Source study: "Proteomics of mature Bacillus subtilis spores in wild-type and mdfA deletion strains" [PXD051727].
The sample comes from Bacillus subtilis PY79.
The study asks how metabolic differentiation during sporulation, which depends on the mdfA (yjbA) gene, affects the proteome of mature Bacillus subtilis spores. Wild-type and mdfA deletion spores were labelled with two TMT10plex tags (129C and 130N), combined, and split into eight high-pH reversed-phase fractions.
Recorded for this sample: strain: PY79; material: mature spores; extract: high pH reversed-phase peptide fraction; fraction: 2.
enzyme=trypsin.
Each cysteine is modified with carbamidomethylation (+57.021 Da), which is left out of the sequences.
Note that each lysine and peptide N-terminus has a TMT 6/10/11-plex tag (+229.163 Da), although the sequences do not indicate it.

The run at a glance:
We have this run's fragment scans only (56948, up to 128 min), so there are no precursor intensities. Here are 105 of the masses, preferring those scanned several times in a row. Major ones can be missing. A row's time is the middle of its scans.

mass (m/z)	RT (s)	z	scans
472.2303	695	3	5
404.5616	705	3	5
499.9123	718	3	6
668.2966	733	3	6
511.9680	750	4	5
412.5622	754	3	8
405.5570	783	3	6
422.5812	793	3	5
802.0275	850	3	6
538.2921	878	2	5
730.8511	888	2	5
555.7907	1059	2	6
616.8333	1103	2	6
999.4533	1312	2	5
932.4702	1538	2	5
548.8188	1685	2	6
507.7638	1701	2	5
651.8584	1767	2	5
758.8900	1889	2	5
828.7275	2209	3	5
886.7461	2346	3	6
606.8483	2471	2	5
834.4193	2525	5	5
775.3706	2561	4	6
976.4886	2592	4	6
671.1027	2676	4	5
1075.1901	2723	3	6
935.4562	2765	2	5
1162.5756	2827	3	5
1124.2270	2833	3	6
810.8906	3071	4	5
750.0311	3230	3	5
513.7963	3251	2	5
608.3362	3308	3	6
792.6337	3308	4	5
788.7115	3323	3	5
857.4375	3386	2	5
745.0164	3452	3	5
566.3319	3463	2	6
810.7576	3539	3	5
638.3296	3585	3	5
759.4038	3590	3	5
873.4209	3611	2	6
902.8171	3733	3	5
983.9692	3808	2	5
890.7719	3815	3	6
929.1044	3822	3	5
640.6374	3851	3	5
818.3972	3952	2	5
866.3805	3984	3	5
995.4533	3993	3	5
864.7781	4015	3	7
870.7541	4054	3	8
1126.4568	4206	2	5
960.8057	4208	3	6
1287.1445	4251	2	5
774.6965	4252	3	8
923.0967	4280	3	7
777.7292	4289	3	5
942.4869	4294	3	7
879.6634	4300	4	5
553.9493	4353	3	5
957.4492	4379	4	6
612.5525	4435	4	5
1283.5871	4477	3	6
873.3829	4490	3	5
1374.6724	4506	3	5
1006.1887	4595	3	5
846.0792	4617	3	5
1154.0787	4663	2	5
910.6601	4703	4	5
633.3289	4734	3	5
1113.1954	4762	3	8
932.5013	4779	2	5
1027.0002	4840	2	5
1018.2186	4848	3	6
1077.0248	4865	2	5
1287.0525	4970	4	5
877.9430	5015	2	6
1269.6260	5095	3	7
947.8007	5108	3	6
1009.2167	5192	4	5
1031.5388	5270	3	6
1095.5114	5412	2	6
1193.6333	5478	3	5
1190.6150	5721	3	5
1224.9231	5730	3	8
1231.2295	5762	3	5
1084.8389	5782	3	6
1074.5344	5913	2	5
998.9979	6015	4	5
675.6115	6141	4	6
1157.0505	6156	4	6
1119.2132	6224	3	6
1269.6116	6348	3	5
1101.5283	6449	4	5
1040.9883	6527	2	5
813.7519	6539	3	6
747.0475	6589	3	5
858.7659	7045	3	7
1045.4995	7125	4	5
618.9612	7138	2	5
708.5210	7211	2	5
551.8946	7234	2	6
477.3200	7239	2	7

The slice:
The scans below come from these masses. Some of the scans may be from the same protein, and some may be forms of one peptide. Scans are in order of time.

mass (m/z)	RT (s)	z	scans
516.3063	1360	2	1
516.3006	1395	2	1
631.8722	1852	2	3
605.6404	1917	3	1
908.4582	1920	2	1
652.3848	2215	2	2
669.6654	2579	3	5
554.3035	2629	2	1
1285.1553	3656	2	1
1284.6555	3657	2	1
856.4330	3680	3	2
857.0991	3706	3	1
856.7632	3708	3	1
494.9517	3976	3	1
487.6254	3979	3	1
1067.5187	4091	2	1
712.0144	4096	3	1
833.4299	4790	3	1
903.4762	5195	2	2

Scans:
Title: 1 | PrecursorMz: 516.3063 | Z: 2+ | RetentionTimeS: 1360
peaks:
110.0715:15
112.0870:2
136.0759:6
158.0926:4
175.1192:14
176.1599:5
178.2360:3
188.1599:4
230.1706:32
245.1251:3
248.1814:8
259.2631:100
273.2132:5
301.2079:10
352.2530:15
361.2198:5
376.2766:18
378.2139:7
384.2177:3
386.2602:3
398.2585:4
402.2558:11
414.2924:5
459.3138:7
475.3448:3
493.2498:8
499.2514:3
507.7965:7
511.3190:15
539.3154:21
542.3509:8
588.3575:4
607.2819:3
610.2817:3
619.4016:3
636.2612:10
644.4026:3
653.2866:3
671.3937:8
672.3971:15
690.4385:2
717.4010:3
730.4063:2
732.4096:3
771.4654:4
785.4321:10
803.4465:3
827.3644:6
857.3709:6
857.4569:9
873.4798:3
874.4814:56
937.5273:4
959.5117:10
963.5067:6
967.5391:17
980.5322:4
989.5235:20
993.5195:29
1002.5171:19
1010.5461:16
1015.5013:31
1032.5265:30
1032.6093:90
Peak identities: 175.1192 y1 | 361.2198 y3 | 301.2079 b1 | 414.2924 b2 | 542.3509 b3 | 671.3937 b4 | 158.0926 y1-NH3 | 245.1251 y2-NH3 | 273.2132 a1 | 507.7965 parent-NH3^2 | 112.0870 immonium R-NH3 | 230.1706 cleaved tag
Plausible peptides:
- AIQEVSR (prob. 0.90)

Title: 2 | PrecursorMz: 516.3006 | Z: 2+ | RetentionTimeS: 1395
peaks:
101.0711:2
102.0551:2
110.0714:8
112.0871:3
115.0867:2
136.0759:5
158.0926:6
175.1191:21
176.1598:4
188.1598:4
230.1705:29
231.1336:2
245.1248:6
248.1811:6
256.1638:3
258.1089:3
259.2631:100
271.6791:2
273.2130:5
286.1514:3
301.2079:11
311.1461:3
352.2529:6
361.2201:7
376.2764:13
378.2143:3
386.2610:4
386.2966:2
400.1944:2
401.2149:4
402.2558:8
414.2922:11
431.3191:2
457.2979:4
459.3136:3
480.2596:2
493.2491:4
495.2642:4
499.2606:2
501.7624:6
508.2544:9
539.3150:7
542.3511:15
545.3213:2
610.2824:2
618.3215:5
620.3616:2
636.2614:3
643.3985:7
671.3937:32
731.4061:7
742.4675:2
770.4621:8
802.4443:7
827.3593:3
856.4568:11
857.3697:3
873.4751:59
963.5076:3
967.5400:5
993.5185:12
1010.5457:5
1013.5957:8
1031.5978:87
Same precursor as scan 1. Shared peaks include scan 1's b1, b2, b3, b4, y1 and y3.
Peak identities: 175.1191 y1 | 361.2201 y3 | 618.3215 y5 | 731.4061 y6 | 301.2079 b1 | 414.2922 b2 | 542.3511 b3 | 671.3937 b4 | 770.4621 b5 | 158.0926 y1-NH3 | 245.1248 y2-NH3 | 273.2130 a1 | 386.2966 a2 | 643.3985 a4 | 742.4675 a5 | 101.0711 immonium Q | 102.0551 immonium E | 112.0871 immonium R-NH3 | 230.1705 cleaved tag
Plausible peptides:
- AIQEVSR (prob. 0.90)

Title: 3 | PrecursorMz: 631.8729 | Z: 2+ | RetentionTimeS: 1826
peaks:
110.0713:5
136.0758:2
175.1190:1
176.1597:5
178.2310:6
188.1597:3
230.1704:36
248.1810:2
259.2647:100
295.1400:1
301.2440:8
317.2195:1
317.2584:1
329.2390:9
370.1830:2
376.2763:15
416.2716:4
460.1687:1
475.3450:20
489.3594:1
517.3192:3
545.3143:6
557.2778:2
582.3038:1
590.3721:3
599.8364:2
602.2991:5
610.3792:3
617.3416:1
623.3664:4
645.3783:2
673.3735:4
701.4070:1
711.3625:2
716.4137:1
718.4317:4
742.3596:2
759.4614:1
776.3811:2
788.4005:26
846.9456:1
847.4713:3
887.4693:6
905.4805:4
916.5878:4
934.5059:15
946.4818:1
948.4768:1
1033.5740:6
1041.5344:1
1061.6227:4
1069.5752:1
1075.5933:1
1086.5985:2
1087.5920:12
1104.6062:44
Peak identities: 376.2763 y1 | 475.3450 y2 | 590.3721 y3 | 718.4317 y4 | 847.4713 y5 | 934.5059 y6 | 329.2390 b1 | 416.2716 b2 | 545.3143 b3 | 673.3735 b4 | 788.4005 b5 | 887.4693 b6 | 701.4070 y4-NH3 | 301.2440 a1 | 517.3192 a3 | 645.3783 a4 | 460.1687 internal SEQD | 230.1704 cleaved tag
Plausible peptides:
- VSEQDVK (prob. 0.99)

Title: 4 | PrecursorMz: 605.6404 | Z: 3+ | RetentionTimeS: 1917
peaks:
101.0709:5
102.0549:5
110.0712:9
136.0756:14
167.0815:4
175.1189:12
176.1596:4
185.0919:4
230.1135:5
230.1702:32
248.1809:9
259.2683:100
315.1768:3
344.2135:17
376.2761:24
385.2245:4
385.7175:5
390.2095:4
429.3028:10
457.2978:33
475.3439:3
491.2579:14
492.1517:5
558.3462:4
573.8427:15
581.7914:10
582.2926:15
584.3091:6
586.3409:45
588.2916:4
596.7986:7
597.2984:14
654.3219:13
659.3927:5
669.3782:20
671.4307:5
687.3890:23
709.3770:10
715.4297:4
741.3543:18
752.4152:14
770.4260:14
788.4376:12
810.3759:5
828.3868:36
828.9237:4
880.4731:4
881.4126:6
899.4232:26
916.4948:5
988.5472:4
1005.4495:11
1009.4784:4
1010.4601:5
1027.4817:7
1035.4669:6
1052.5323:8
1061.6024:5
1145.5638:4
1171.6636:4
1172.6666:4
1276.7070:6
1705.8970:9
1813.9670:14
Peak identities: 175.1189 y1 | 390.2095 y3 | 491.2579 y4 | 654.3219 y5 | 741.3543 y6 | 828.3868 y7 | 899.4232 y8 | 1027.4817 y9 | 344.2135 b1 | 457.2978 b2 | 586.3409 b3 | 687.3890 b4 | 788.4376 b5 | 916.4948 b6 | 810.3759 y7-H2O | 881.4126 y8-H2O | 1009.4784 y9-H2O | 1010.4601 y9-NH3 | 669.3782 b4-H2O | 770.4260 b5-H2O | 429.3028 a2 | 558.3462 a3 | 659.3927 a4 | 230.1135 internal TQ | 101.0709 immonium Q | 102.0549 immonium E | 136.0756 immonium Y | 230.1702 cleaved tag
Plausible peptides:
- NIETTQASSYTQSR (prob. 0.99)

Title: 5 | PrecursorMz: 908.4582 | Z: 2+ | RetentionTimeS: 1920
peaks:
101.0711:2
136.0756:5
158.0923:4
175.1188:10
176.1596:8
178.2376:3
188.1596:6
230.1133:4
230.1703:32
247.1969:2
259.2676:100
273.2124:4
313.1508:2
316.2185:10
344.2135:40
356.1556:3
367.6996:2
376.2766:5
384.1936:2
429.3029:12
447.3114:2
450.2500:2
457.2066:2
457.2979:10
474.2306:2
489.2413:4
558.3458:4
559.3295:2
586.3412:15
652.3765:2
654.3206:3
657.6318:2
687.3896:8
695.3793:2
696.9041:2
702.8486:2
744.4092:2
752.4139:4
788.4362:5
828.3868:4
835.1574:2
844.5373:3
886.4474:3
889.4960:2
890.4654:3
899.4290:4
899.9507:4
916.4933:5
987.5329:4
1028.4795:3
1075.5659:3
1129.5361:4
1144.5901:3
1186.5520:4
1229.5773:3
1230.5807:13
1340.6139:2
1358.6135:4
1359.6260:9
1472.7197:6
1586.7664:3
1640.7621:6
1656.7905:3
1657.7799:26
Peak identities: 175.1188 y1 | 654.3206 y5 | 828.3868 y7 | 899.4290 y8 | 1229.5773 y11 | 1358.6135 y12 | 344.2135 b1 | 457.2979 b2 | 586.3412 b3 | 687.3896 b4 | 788.4362 b5 | 916.4933 b6 | 987.5329 b7 | 158.0923 y1-NH3 | 474.2306 y4-NH3 | 1340.6139 y12-H2O | 316.2185 a1 | 429.3029 a2 | 558.3458 a3 | 101.0711 immonium Q | 136.0756 immonium Y | 230.1703 cleaved tag | 1230.5807 y11 isotope | 1359.6260 y12 isotope
Plausible peptides:
- NIETTQASSYTQSR as its M+1 isotope (prob. 0.99)

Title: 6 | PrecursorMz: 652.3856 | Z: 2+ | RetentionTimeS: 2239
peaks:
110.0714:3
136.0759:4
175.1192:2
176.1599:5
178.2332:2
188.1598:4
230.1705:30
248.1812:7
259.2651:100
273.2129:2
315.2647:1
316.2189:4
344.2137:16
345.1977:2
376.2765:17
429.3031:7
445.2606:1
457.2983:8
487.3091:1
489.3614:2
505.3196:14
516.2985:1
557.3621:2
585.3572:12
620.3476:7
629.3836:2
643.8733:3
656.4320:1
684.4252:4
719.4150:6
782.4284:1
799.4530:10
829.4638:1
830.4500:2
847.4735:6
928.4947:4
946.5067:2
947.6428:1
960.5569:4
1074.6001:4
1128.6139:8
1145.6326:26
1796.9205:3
Peak identities: 376.2765 y1 | 505.3196 y2 | 620.3476 y3 | 719.4150 y4 | 847.4735 y5 | 960.5569 y6 | 344.2137 b1 | 457.2983 b2 | 585.3572 b3 | 684.4252 b4 | 799.4530 b5 | 928.4947 b6 | 487.3091 y2-H2O | 829.4638 y5-H2O | 830.4500 y5-NH3 | 782.4284 b5-NH3 | 316.2189 a1 | 429.3031 a2 | 557.3621 a3 | 656.4320 a4 | 643.8733 parent-NH3^2 | 230.1705 cleaved tag
Plausible peptides:
- NIQVDEK (prob. 0.99)

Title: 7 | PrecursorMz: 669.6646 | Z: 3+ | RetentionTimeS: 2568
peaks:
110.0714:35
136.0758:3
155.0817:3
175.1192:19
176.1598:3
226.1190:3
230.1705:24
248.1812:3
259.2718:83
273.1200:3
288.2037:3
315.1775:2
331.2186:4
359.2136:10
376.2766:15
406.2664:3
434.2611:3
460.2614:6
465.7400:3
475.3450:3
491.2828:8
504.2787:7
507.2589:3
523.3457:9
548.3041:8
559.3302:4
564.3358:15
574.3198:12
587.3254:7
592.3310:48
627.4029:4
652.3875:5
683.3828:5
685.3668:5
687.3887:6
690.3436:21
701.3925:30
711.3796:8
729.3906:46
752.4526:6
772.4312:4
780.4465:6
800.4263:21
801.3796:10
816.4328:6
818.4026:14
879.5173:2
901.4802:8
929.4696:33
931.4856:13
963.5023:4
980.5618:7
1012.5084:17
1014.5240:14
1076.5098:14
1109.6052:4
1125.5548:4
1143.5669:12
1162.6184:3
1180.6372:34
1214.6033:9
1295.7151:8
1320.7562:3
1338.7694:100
Peak identities: 175.1192 y1 | 504.2787 y4 | 690.3436 y6 | 818.4026 y7 | 931.4856 y8 | 434.2611 b2 | 491.2828 b3 | 592.3310 b4 | 729.3906 b5 | 800.4263 b6 | 929.4696 b7 | 1076.5098 b8 | 273.1200 y2-NH3 | 801.3796 y7-NH3 | 1014.5240 y9-CH4SO | 1143.5669 y10-CH4SO | 1214.6033 y11-CH4SO | 574.3198 b4-H2O | 711.3796 b5-H2O | 1012.5084 b8-CH4SO | 406.2664 a2 | 564.3358 a4 | 701.3925 a5 | 772.4312 a6 | 901.4802 a7 | 110.0714 immonium H | 230.1705 cleaved tag
Plausible peptides:
- GFGTHAEM[Oxidation]LQGETLDR (prob. 0.99)
Likely co-fragmented peptide: ETVQEFK (2+, m/z 669.89): 376.2766 y1 | 460.2614 b2 | 523.3457 y2 | 559.3302 b3 | 652.3875 y3 | 687.3887 b4 | 780.4465 y4 | 816.4328 b5 | 879.5173 y5 | 963.5023 b6 | 980.5618 y6

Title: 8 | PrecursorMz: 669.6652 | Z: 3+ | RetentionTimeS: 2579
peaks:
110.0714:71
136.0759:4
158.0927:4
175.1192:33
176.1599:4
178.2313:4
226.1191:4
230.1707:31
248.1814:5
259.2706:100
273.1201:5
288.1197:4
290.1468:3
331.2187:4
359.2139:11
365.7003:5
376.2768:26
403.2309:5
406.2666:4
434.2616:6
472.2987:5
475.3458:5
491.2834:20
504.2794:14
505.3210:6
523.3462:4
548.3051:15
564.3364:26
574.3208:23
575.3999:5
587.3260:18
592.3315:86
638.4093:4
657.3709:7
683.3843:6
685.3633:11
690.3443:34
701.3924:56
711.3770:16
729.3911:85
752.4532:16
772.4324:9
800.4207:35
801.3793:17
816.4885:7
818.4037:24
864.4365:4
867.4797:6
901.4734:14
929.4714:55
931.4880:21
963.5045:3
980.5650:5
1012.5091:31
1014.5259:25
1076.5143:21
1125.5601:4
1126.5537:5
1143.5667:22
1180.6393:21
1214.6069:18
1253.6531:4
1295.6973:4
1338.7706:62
Same precursor as scan 7 and at about the same time. Recurring here: that scan's b6, b7, b8, y1, y4, y6, y7 and y8.
Peak identities: 175.1192 y1 | 290.1468 y2 | 403.2309 y3 | 504.2794 y4 | 690.3443 y6 | 818.4037 y7 | 931.4880 y8 | 434.2616 b2 | 491.2834 b3 | 592.3315 b4 | 729.3911 b5 | 800.4207 b6 | 929.4714 b7 | 1076.5143 b8 | 158.0927 y1-NH3 | 273.1201 y2-NH3 | 801.3793 y7-NH3 | 1014.5259 y9-CH4SO | 1143.5667 y10-CH4SO | 1214.6069 y11-CH4SO | 574.3208 b4-H2O | 711.3770 b5-H2O | 1012.5091 b8-CH4SO | 1253.6531 b10-CH4SO | 406.2666 a2 | 564.3364 a4 | 701.3924 a5 | 772.4324 a6 | 901.4734 a7 | 288.1197 internal GET | 110.0714 immonium H | 230.1707 cleaved tag
Plausible peptides:
- GFGTHAEM[Oxidation]LQGETLDR (prob. 0.99)

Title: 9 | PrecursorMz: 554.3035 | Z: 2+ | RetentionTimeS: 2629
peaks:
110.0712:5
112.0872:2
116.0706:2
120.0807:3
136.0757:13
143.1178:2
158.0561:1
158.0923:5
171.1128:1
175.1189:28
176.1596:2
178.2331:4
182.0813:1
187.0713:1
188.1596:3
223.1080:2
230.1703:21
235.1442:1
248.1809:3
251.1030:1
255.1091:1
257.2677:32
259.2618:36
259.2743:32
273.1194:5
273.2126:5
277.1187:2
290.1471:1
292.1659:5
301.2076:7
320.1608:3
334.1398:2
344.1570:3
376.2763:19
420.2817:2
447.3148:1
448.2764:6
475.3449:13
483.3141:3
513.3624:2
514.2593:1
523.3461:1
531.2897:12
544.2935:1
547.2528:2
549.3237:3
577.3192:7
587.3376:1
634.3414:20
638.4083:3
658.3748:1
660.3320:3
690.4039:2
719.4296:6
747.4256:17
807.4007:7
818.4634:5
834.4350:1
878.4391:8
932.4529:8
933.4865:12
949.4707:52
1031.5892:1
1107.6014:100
Peak identities: 175.1189 y1 | 290.1471 y2 | 531.2897 y5 | 660.3320 y6 | 807.4007 y7 | 301.2076 b1 | 448.2764 b2 | 577.3192 b3 | 634.3414 b4 | 747.4256 b5 | 818.4634 b6 | 933.4865 b7 | 158.0923 y1-NH3 | 273.1194 y2-NH3 | 344.1570 y3-NH3 | 514.2593 y5-NH3 | 273.2126 a1 | 420.2817 a2 | 549.3237 a3 | 719.4296 a5 | 1107.6014 parent | 334.1398 internal FEG | 112.0872 immonium R-NH3 | 120.0807 immonium F | 230.1703 cleaved tag
Plausible peptides:
- AFEGLADR (prob. 0.99)

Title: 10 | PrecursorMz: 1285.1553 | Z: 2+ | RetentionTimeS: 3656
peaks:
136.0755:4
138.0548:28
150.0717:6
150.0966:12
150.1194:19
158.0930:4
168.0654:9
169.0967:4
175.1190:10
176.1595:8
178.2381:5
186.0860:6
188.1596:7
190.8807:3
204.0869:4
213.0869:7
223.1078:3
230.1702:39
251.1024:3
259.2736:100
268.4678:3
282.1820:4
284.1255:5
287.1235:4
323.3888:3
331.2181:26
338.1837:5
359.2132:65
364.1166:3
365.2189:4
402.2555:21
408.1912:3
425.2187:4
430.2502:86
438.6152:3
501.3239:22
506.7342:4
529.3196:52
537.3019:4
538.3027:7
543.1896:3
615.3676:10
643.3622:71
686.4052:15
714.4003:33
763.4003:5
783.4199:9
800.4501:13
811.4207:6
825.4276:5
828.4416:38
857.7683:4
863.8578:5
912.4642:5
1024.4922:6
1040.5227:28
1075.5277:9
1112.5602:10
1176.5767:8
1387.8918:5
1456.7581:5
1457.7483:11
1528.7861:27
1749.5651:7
Peak identities: 175.1190 y1 | 338.1837 y2 | 425.2187 y3 | 538.3027 y4 | 1456.7581 y13 | 359.2132 b1 | 430.2502 b2 | 529.3196 b3 | 643.3622 b4 | 714.4003 b5 | 828.4416 b6 | 1040.5227 b8 | 158.0930 y1-NH3 | 408.1912 y3-NH3 | 811.4207 b6-NH3 | 331.2181 a1 | 402.2555 a2 | 501.3239 a3 | 615.3676 a4 | 686.4052 a5 | 800.4501 a6 | 169.0967 internal AP | 186.0860 internal NA | 213.0869 internal PD | 223.1078 internal YS-CO | 251.1024 internal YS | 282.1820 internal PAL | 284.1255 internal PDA | 136.0755 immonium Y | 230.1702 cleaved tag
Plausible peptides:
- EAVNANPDAPALTYSGQTLSYR as its M+2 isotope (prob. 0.95)

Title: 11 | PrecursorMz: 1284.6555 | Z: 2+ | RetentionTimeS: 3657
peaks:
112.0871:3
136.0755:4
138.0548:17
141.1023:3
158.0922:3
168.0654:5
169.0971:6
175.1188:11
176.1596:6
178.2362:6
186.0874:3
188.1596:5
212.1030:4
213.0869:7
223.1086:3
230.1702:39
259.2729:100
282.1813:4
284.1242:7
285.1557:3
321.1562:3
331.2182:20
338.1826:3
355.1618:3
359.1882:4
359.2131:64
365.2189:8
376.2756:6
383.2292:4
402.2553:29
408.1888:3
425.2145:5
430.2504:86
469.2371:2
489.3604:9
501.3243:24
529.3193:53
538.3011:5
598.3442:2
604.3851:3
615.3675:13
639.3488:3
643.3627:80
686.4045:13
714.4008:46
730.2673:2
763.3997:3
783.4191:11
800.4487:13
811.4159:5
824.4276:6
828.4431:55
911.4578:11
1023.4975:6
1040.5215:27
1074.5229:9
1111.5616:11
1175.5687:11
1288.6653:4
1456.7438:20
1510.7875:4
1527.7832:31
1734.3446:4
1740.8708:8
Peak identities: 175.1188 y1 | 338.1826 y2 | 425.2145 y3 | 538.3011 y4 | 639.3488 y5 | 824.4276 y7 | 911.4578 y8 | 1074.5229 y9 | 1175.5687 y10 | 1288.6653 y11 | 1456.7438 y13 | 1527.7832 y14 | 359.2131 b1 | 430.2504 b2 | 529.3193 b3 | 643.3627 b4 | 714.4008 b5 | 828.4431 b6 | 1040.5215 b8 | 1111.5616 b9 | 158.0922 y1-NH3 | 321.1562 y2-NH3 | 408.1888 y3-NH3 | 811.4159 b6-NH3 | 1023.4975 b8-NH3 | 331.2182 a1 | 402.2553 a2 | 501.3243 a3 | 615.3675 a4 | 686.4045 a5 | 800.4487 a6 | 141.1023 internal AP-CO | 169.0971 internal AP | 186.0874 internal NA | 212.1030 internal NP | 213.0869 internal PD | 282.1813 internal PAL | 284.1242 internal PDA | 285.1557 internal AVN | 355.1618 internal DAPA | 383.2292 internal PALT | 112.0871 immonium R-NH3 | 136.0755 immonium Y | 230.1702 cleaved tag
Plausible peptides:
- EAVNANPDAPALTYSGQTLSYR as its M+1 isotope (prob. 0.99)

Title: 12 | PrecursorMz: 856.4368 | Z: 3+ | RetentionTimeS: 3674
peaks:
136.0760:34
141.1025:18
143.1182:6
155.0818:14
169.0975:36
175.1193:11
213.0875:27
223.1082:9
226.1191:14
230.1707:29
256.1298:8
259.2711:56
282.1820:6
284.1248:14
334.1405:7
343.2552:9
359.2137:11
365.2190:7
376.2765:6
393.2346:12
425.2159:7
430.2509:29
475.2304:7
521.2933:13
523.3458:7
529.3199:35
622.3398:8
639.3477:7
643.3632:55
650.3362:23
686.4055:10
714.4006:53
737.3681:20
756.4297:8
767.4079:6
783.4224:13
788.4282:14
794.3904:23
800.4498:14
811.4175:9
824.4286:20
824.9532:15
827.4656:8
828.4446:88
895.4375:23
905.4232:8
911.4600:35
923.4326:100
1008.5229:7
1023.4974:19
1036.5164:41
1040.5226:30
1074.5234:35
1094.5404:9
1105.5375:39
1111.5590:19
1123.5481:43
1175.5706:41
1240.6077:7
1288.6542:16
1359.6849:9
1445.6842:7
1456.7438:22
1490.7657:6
Peak identities: 175.1193 y1 | 425.2159 y3 | 639.3477 y5 | 767.4079 y6 | 824.4286 y7 | 911.4600 y8 | 1074.5234 y9 | 1175.5706 y10 | 1288.6542 y11 | 1359.6849 y12 | 1456.7438 y13 | 359.2137 b1 | 430.2509 b2 | 529.3199 b3 | 643.3632 b4 | 714.4006 b5 | 828.4446 b6 | 1040.5226 b8 | 1111.5590 b9 | 811.4175 b6-NH3 | 1023.4974 b8-NH3 | 1094.5404 b9-NH3 | 686.4055 a5 | 800.4498 a6 | 141.1025 internal AP-CO | 169.0975 internal AP | 213.0875 internal PD | 282.1820 internal PAL | 284.1248 internal PDA | 136.0760 immonium Y | 230.1707 cleaved tag
Plausible peptides:
- EAVNANPDAPALTYSGQTLSYR (prob. 0.99)

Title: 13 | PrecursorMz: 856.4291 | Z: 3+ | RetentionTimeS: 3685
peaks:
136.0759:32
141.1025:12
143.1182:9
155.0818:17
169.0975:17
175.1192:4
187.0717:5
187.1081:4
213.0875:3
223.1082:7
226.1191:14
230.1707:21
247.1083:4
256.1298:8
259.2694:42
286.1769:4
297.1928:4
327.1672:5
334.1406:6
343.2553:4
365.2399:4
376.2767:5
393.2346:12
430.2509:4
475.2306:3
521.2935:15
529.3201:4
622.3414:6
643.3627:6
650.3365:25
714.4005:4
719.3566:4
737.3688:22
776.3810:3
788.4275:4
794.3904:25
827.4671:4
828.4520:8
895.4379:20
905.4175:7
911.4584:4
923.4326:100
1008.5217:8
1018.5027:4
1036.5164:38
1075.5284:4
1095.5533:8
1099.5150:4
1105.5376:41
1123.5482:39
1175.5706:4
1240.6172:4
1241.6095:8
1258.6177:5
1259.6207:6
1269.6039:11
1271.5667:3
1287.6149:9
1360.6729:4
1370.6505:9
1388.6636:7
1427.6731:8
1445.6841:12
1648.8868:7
Same precursor as scan 12 and at about the same time. Recurring here: scan 12's b2, b3, b4, b5, y1, y8 and y10.
Peak identities: 175.1192 y1 | 911.4584 y8 | 1175.5706 y10 | 430.2509 b2 | 529.3201 b3 | 643.3627 b4 | 714.4005 b5 | 136.0759 immonium Y | 230.1707 cleaved tag
Plausible peptides:
- EAVNANPDAPALTYSGQTLSYR (prob. 0.90)

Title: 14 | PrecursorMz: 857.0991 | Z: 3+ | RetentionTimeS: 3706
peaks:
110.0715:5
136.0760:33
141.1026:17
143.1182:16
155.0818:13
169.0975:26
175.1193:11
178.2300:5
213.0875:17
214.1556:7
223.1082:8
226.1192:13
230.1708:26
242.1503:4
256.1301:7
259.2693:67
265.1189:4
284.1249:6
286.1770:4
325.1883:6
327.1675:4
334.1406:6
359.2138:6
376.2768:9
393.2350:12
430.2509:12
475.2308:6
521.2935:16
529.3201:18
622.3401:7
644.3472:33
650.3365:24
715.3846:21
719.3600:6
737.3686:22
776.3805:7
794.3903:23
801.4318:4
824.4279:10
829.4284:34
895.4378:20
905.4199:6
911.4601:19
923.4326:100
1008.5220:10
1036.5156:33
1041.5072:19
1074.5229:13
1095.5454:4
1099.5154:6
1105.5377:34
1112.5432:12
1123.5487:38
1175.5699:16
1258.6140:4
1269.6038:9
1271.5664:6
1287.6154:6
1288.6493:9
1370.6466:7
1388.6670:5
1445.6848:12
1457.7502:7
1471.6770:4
Peak identities: 175.1193 y1 | 824.4279 y7 | 911.4601 y8 | 1074.5229 y9 | 1175.5699 y10 | 1288.6493 y11 | 1105.5377 y21^2 | 737.3686 y21^3 | 359.2138 b1 | 430.2509 b2 | 529.3201 b3 | 644.3472 b4 | 715.3846 b5 | 829.4284 b6 | 1041.5072 b8 | 1112.5432 b9 | 801.4318 a6 | 284.1249 internal PDA | 286.1770 internal ALT | 136.0760 immonium Y | 230.1708 cleaved tag
Plausible peptides:
- EAVN[Deamidated]ANPDAPALTYSGQTLSYR as its M+1 isotope (prob. 0.90)

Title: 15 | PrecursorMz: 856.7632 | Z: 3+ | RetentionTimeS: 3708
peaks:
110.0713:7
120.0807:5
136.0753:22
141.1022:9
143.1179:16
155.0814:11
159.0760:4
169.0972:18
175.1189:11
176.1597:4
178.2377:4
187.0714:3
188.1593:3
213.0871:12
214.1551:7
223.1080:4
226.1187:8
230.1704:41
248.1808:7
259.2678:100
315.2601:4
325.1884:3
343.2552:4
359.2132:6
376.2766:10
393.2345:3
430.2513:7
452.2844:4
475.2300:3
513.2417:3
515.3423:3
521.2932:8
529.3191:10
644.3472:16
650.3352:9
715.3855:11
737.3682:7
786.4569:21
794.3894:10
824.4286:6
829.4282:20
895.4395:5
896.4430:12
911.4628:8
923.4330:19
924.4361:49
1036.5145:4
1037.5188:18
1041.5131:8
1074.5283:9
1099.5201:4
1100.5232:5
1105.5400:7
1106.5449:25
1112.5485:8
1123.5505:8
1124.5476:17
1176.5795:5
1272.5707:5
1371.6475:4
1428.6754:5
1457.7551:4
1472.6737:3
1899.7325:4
Relative to scan 12, the neutral mass is about 0.98 Da heavier. Shared peaks include scan 12's b1, b2, b3, y1, y7, y8 and y9. Moved by the same mass: that scan's b4 to 644.3472, b5 to 715.3855, b6 to 829.4282, b8 to 1041.5131, b9 to 1112.5485.
Peak identities: 175.1189 y1 | 824.4286 y7 | 911.4628 y8 | 1074.5283 y9 | 1105.5400 y21^2 | 737.3682 y21^3 | 359.2132 b1 | 430.2513 b2 | 529.3191 b3 | 644.3472 b4 | 715.3855 b5 | 829.4282 b6 | 1041.5131 b8 | 1112.5485 b9 | 136.0753 immonium Y | 230.1704 cleaved tag
Plausible peptides:
- EAVN[Deamidated]ANPDAPALTYSGQTLSYR (prob. 0.99)

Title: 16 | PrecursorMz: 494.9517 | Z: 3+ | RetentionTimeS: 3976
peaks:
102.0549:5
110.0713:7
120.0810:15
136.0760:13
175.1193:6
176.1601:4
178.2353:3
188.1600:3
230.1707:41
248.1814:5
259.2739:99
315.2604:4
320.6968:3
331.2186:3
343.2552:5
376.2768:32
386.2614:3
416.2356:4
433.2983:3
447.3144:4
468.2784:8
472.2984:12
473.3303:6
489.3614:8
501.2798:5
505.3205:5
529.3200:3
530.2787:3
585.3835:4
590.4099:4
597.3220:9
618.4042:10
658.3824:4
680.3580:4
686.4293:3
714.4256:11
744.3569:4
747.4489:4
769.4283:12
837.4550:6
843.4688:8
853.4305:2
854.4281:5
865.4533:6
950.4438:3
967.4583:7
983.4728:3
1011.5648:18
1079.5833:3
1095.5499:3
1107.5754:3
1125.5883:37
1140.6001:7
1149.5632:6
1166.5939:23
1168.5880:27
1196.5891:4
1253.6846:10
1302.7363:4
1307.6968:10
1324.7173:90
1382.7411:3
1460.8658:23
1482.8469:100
Peak identities: 376.2768 y1 | 505.3205 y2 | 618.4042 y3 | 769.4283 y4 | 1011.5648 y6 | 1140.6001 y7 | 343.2552 b1 | 472.2984 b2 | 585.3835 b3 | 714.4256 b4 | 865.4533 b5 | 1107.5754 b7 | 315.2604 a1 | 686.4293 a4 | 837.4550 a5 | 1079.5833 a7 | 1482.8469 parent | 102.0549 immonium E | 230.1707 cleaved tag
Plausible peptides:
- IELEEIEK, carrying a sodium ion in place of a proton (+21.982 Da) at an undetermined site (prob. 0.90)

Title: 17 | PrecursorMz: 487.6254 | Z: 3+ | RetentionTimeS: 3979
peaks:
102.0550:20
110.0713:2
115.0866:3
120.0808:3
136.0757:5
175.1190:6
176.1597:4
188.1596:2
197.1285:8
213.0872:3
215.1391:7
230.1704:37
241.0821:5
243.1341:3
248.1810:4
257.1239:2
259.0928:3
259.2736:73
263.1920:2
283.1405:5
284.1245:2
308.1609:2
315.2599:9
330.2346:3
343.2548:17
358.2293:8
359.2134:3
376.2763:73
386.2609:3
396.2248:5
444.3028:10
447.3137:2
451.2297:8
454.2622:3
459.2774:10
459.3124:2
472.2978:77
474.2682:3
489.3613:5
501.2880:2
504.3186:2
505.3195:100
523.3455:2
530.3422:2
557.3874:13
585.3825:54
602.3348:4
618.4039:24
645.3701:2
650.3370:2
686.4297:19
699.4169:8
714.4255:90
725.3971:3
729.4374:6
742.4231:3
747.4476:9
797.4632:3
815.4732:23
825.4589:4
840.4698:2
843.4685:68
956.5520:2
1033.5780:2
Relative to scan 16, the neutral mass is about 21.98 Da lighter. Shared peaks include scan 16's b1, b2, b3, b4, y1, y2 and y3. Shifted by that mass: scan 16's b5 to 843.4685, y4 to 747.4476.
Peak identities: 376.2763 y1 | 505.3195 y2 | 618.4039 y3 | 747.4476 y4 | 343.2548 b1 | 472.2978 b2 | 585.3825 b3 | 714.4255 b4 | 843.4685 b5 | 956.5520 b6 | 729.4374 y4-H2O | 825.4589 b5-H2O | 315.2599 a1 | 444.3028 a2 | 557.3874 a3 | 686.4297 a4 | 815.4732 a5 | 215.1391 internal EL-CO | 241.0821 internal EE-H2O | 243.1341 internal EL | 259.0928 internal EE | 102.0550 immonium E | 230.1704 cleaved tag
Plausible peptides:
- IELEEIEK (prob. 0.99)

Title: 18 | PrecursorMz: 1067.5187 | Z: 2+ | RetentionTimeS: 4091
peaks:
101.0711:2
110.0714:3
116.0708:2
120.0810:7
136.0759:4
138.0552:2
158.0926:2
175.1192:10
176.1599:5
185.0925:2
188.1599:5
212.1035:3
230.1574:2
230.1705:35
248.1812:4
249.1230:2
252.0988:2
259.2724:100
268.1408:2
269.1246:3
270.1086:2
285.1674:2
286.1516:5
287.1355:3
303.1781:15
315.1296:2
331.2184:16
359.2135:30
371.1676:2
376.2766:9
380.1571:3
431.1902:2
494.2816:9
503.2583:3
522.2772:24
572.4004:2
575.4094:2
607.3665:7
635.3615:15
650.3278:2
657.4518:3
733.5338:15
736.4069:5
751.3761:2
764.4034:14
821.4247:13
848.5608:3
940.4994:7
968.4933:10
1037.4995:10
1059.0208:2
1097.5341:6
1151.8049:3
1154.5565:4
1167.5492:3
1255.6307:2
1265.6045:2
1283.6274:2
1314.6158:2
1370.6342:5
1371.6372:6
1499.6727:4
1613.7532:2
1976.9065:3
Peak identities: 175.1192 y1 | 303.1781 y2 | 503.2583 y4 | 650.3278 y5 | 751.3761 y6 | 1037.4995 y9 | 1370.6342 y12 | 1499.6727 y13 | 359.2135 b1 | 522.2772 b2 | 635.3615 b3 | 764.4034 b4 | 821.4247 b5 | 968.4933 b6 | 1097.5341 b7 | 1154.5565 b8 | 158.0926 y1-NH3 | 285.1674 y2-H2O | 286.1516 y2-NH3 | 331.2184 a1 | 494.2816 a2 | 607.3665 a3 | 736.4069 a4 | 940.4994 a6 | 249.1230 internal TF | 269.1246 internal GQT-H2O | 287.1355 internal GQT | 315.1296 internal EGQ | 101.0711 immonium Q | 120.0810 immonium F | 136.0759 immonium Y | 230.1705 cleaved tag | 1371.6372 y12 isotope
Plausible peptides:
- EYLEGFEGQTTFAEQR (prob. 0.99)

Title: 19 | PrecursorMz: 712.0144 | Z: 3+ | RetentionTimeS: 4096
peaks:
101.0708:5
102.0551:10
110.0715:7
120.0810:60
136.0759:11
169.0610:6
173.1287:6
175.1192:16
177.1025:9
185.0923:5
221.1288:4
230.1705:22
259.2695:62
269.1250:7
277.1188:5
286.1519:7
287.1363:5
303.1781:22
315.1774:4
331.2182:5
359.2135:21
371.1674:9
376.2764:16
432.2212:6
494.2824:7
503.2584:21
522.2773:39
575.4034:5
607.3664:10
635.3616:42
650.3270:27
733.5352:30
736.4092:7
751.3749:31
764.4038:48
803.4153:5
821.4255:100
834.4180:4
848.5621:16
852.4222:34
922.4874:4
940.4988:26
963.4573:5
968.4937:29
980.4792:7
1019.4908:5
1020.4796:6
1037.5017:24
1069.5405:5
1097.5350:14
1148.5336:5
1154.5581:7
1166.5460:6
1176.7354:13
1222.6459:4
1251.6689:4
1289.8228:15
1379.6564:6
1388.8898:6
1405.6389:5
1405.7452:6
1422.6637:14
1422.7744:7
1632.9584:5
Same neutral mass as scan 18, at another charge and at about the same time. Recurring here: scan 18's b7, b8, y1, y2, y4, y5, y6 and y9.
Peak identities: 175.1192 y1 | 303.1781 y2 | 432.2212 y3 | 503.2584 y4 | 650.3270 y5 | 751.3749 y6 | 852.4222 y7 | 980.4792 y8 | 1037.5017 y9 | 1166.5460 y10 | 359.2135 b1 | 522.2773 b2 | 635.3616 b3 | 764.4038 b4 | 821.4255 b5 | 968.4937 b6 | 1097.5350 b7 | 1154.5581 b8 | 286.1519 y2-NH3 | 834.4180 y7-H2O | 963.4573 y8-NH3 | 1019.4908 y9-H2O | 1020.4796 y9-NH3 | 1148.5336 y10-H2O | 803.4153 b5-H2O | 331.2182 a1 | 494.2824 a2 | 607.3664 a3 | 736.4092 a4 | 940.4988 a6 | 1069.5405 a7 | 269.1250 internal GQT-H2O | 277.1188 internal FE | 287.1363 internal GQT | 101.0708 immonium Q | 102.0551 immonium E | 120.0810 immonium F | 136.0759 immonium Y | 230.1705 cleaved tag
Plausible peptides:
- EYLEGFEGQTTFAEQR (prob. 0.99)

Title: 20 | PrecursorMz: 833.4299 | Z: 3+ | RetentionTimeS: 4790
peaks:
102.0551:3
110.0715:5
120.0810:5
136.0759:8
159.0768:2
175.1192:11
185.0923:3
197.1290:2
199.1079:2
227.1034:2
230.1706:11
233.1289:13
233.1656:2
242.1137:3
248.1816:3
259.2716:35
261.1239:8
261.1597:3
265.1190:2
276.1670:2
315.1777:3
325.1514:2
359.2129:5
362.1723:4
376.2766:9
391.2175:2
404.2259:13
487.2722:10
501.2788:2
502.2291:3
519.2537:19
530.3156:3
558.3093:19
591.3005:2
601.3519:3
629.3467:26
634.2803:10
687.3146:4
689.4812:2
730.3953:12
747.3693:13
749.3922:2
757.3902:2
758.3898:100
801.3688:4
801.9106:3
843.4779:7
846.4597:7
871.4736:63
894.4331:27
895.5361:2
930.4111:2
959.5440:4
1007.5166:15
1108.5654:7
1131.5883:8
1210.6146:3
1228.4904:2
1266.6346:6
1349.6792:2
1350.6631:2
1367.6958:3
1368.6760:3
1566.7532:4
Peak identities: 175.1192 y1 | 276.1670 y2 | 404.2259 y3 | 519.2537 y4 | 634.2803 y5 | 747.3693 y6 | 894.4331 y7 | 1007.5166 y8 | 1108.5654 y9 | 1266.6346 y11 | 359.2129 b1 | 487.2722 b2 | 558.3093 b3 | 629.3467 b4 | 758.3898 b5 | 871.4736 b6 | 1131.5883 b8 | 502.2291 y4-NH3 | 1349.6792 y12-H2O | 1350.6631 y12-NH3 | 530.3156 a3 | 601.3519 a4 | 730.3953 a5 | 843.4779 a6 | 159.0768 internal TG | 233.1289 internal PY-CO | 233.1656 internal LF-CO | 261.1239 internal PY | 261.1597 internal LF | 265.1190 internal YT | 362.1723 internal PYT | 102.0551 immonium E | 120.0810 immonium F | 136.0759 immonium Y | 230.1706 cleaved tag
Plausible peptides:
- EQAAELPYTGTTLFIDDQTR (prob. 0.90)
Likely co-fragmented peptide: M[Oxidation]VDGVVLVVDAYEGCM[Oxidation]PQTR (3+, m/z 834.08): 501.2788 y4 | 591.3005 b3 | 846.4597 b6 | 959.5440 b7

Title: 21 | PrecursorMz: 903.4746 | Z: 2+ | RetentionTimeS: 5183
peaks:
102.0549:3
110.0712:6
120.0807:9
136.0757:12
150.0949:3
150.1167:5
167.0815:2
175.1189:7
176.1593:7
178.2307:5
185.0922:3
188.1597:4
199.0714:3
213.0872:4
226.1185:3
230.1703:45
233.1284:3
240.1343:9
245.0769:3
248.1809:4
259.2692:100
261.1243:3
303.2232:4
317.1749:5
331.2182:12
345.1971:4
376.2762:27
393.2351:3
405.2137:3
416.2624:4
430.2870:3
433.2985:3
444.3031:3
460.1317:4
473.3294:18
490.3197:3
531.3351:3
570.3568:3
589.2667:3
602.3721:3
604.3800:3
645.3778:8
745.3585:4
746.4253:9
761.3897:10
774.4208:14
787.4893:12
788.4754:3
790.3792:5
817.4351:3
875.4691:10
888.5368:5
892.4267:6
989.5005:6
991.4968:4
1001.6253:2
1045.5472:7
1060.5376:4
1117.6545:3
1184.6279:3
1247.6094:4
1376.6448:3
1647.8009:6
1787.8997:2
Peak identities: 175.1189 y1 | 817.4351 y7 | 1045.5472 y9 | 1247.6094 y11 | 1376.6448 y12 | 331.2182 b1 | 430.2870 b2 | 761.3897 b5 | 989.5005 b7 | 1060.5376 b8 | 303.2232 a1 | 531.3351 a3 | 102.0549 immonium E | 230.1703 cleaved tag
Plausible peptides:
- TVESDVEALMNVNR (prob. 0.90)

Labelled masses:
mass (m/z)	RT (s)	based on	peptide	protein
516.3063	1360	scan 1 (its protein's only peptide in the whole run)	AIQEVSR	mrpE (rests on one peptide)
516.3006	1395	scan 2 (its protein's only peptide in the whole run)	AIQEVSR	mrpE (rests on one peptide)
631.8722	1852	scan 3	VSEQDVK	ffh
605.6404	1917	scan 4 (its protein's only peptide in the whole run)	NIETTQASSYTQSR	rsiV (rests on one peptide)
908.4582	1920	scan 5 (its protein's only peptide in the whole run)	NIETTQASSYTQSR as its M+1 isotope	rsiV (rests on one peptide)
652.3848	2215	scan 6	NIQVDEK	ffh
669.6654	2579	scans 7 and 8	GFGTHAEM[Oxidation]LQGETLDR	srfAC
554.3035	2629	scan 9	AFEGLADR	ffh
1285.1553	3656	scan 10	EAVNANPDAPALTYSGQTLSYR as its M+2 isotope	srfAC
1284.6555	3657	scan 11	EAVNANPDAPALTYSGQTLSYR as its M+1 isotope	srfAC
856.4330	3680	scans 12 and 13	EAVNANPDAPALTYSGQTLSYR	srfAC
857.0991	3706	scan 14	EAVN[Deamidated]ANPDAPALTYSGQTLSYR as its M+1 isotope	srfAC
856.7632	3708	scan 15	EAVN[Deamidated]ANPDAPALTYSGQTLSYR	srfAC
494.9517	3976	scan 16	IELEEIEK, carrying a sodium ion in place of a proton (+21.982 Da) at an undetermined site	srfAC
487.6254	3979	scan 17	IELEEIEK	srfAC
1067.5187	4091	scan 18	EYLEGFEGQTTFAEQR	srfAC
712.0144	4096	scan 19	EYLEGFEGQTTFAEQR	srfAC
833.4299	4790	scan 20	EQAAELPYTGTTLFIDDQTR	srfAC
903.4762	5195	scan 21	TVESDVEALMNVNR	srfAC

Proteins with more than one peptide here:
- Scans 3, 6 and 9: 3 peptides of Signal recognition particle protein (ffh, P37105). These scans cover residues 2-9, 23-29 and 365-371 of its 446 residues.
- Scans 7, 8, 10, 11, 12, 13, 14, 15, 16, 17, 18, 19, 20 and 21: 6 peptides of Surfactin synthase subunit 3 (srfAC, Q08787). These scans cover residues 204-219, 472-493, 573-592, 871-878, 1161-1174 and 1243-1258 of its 1275 residues.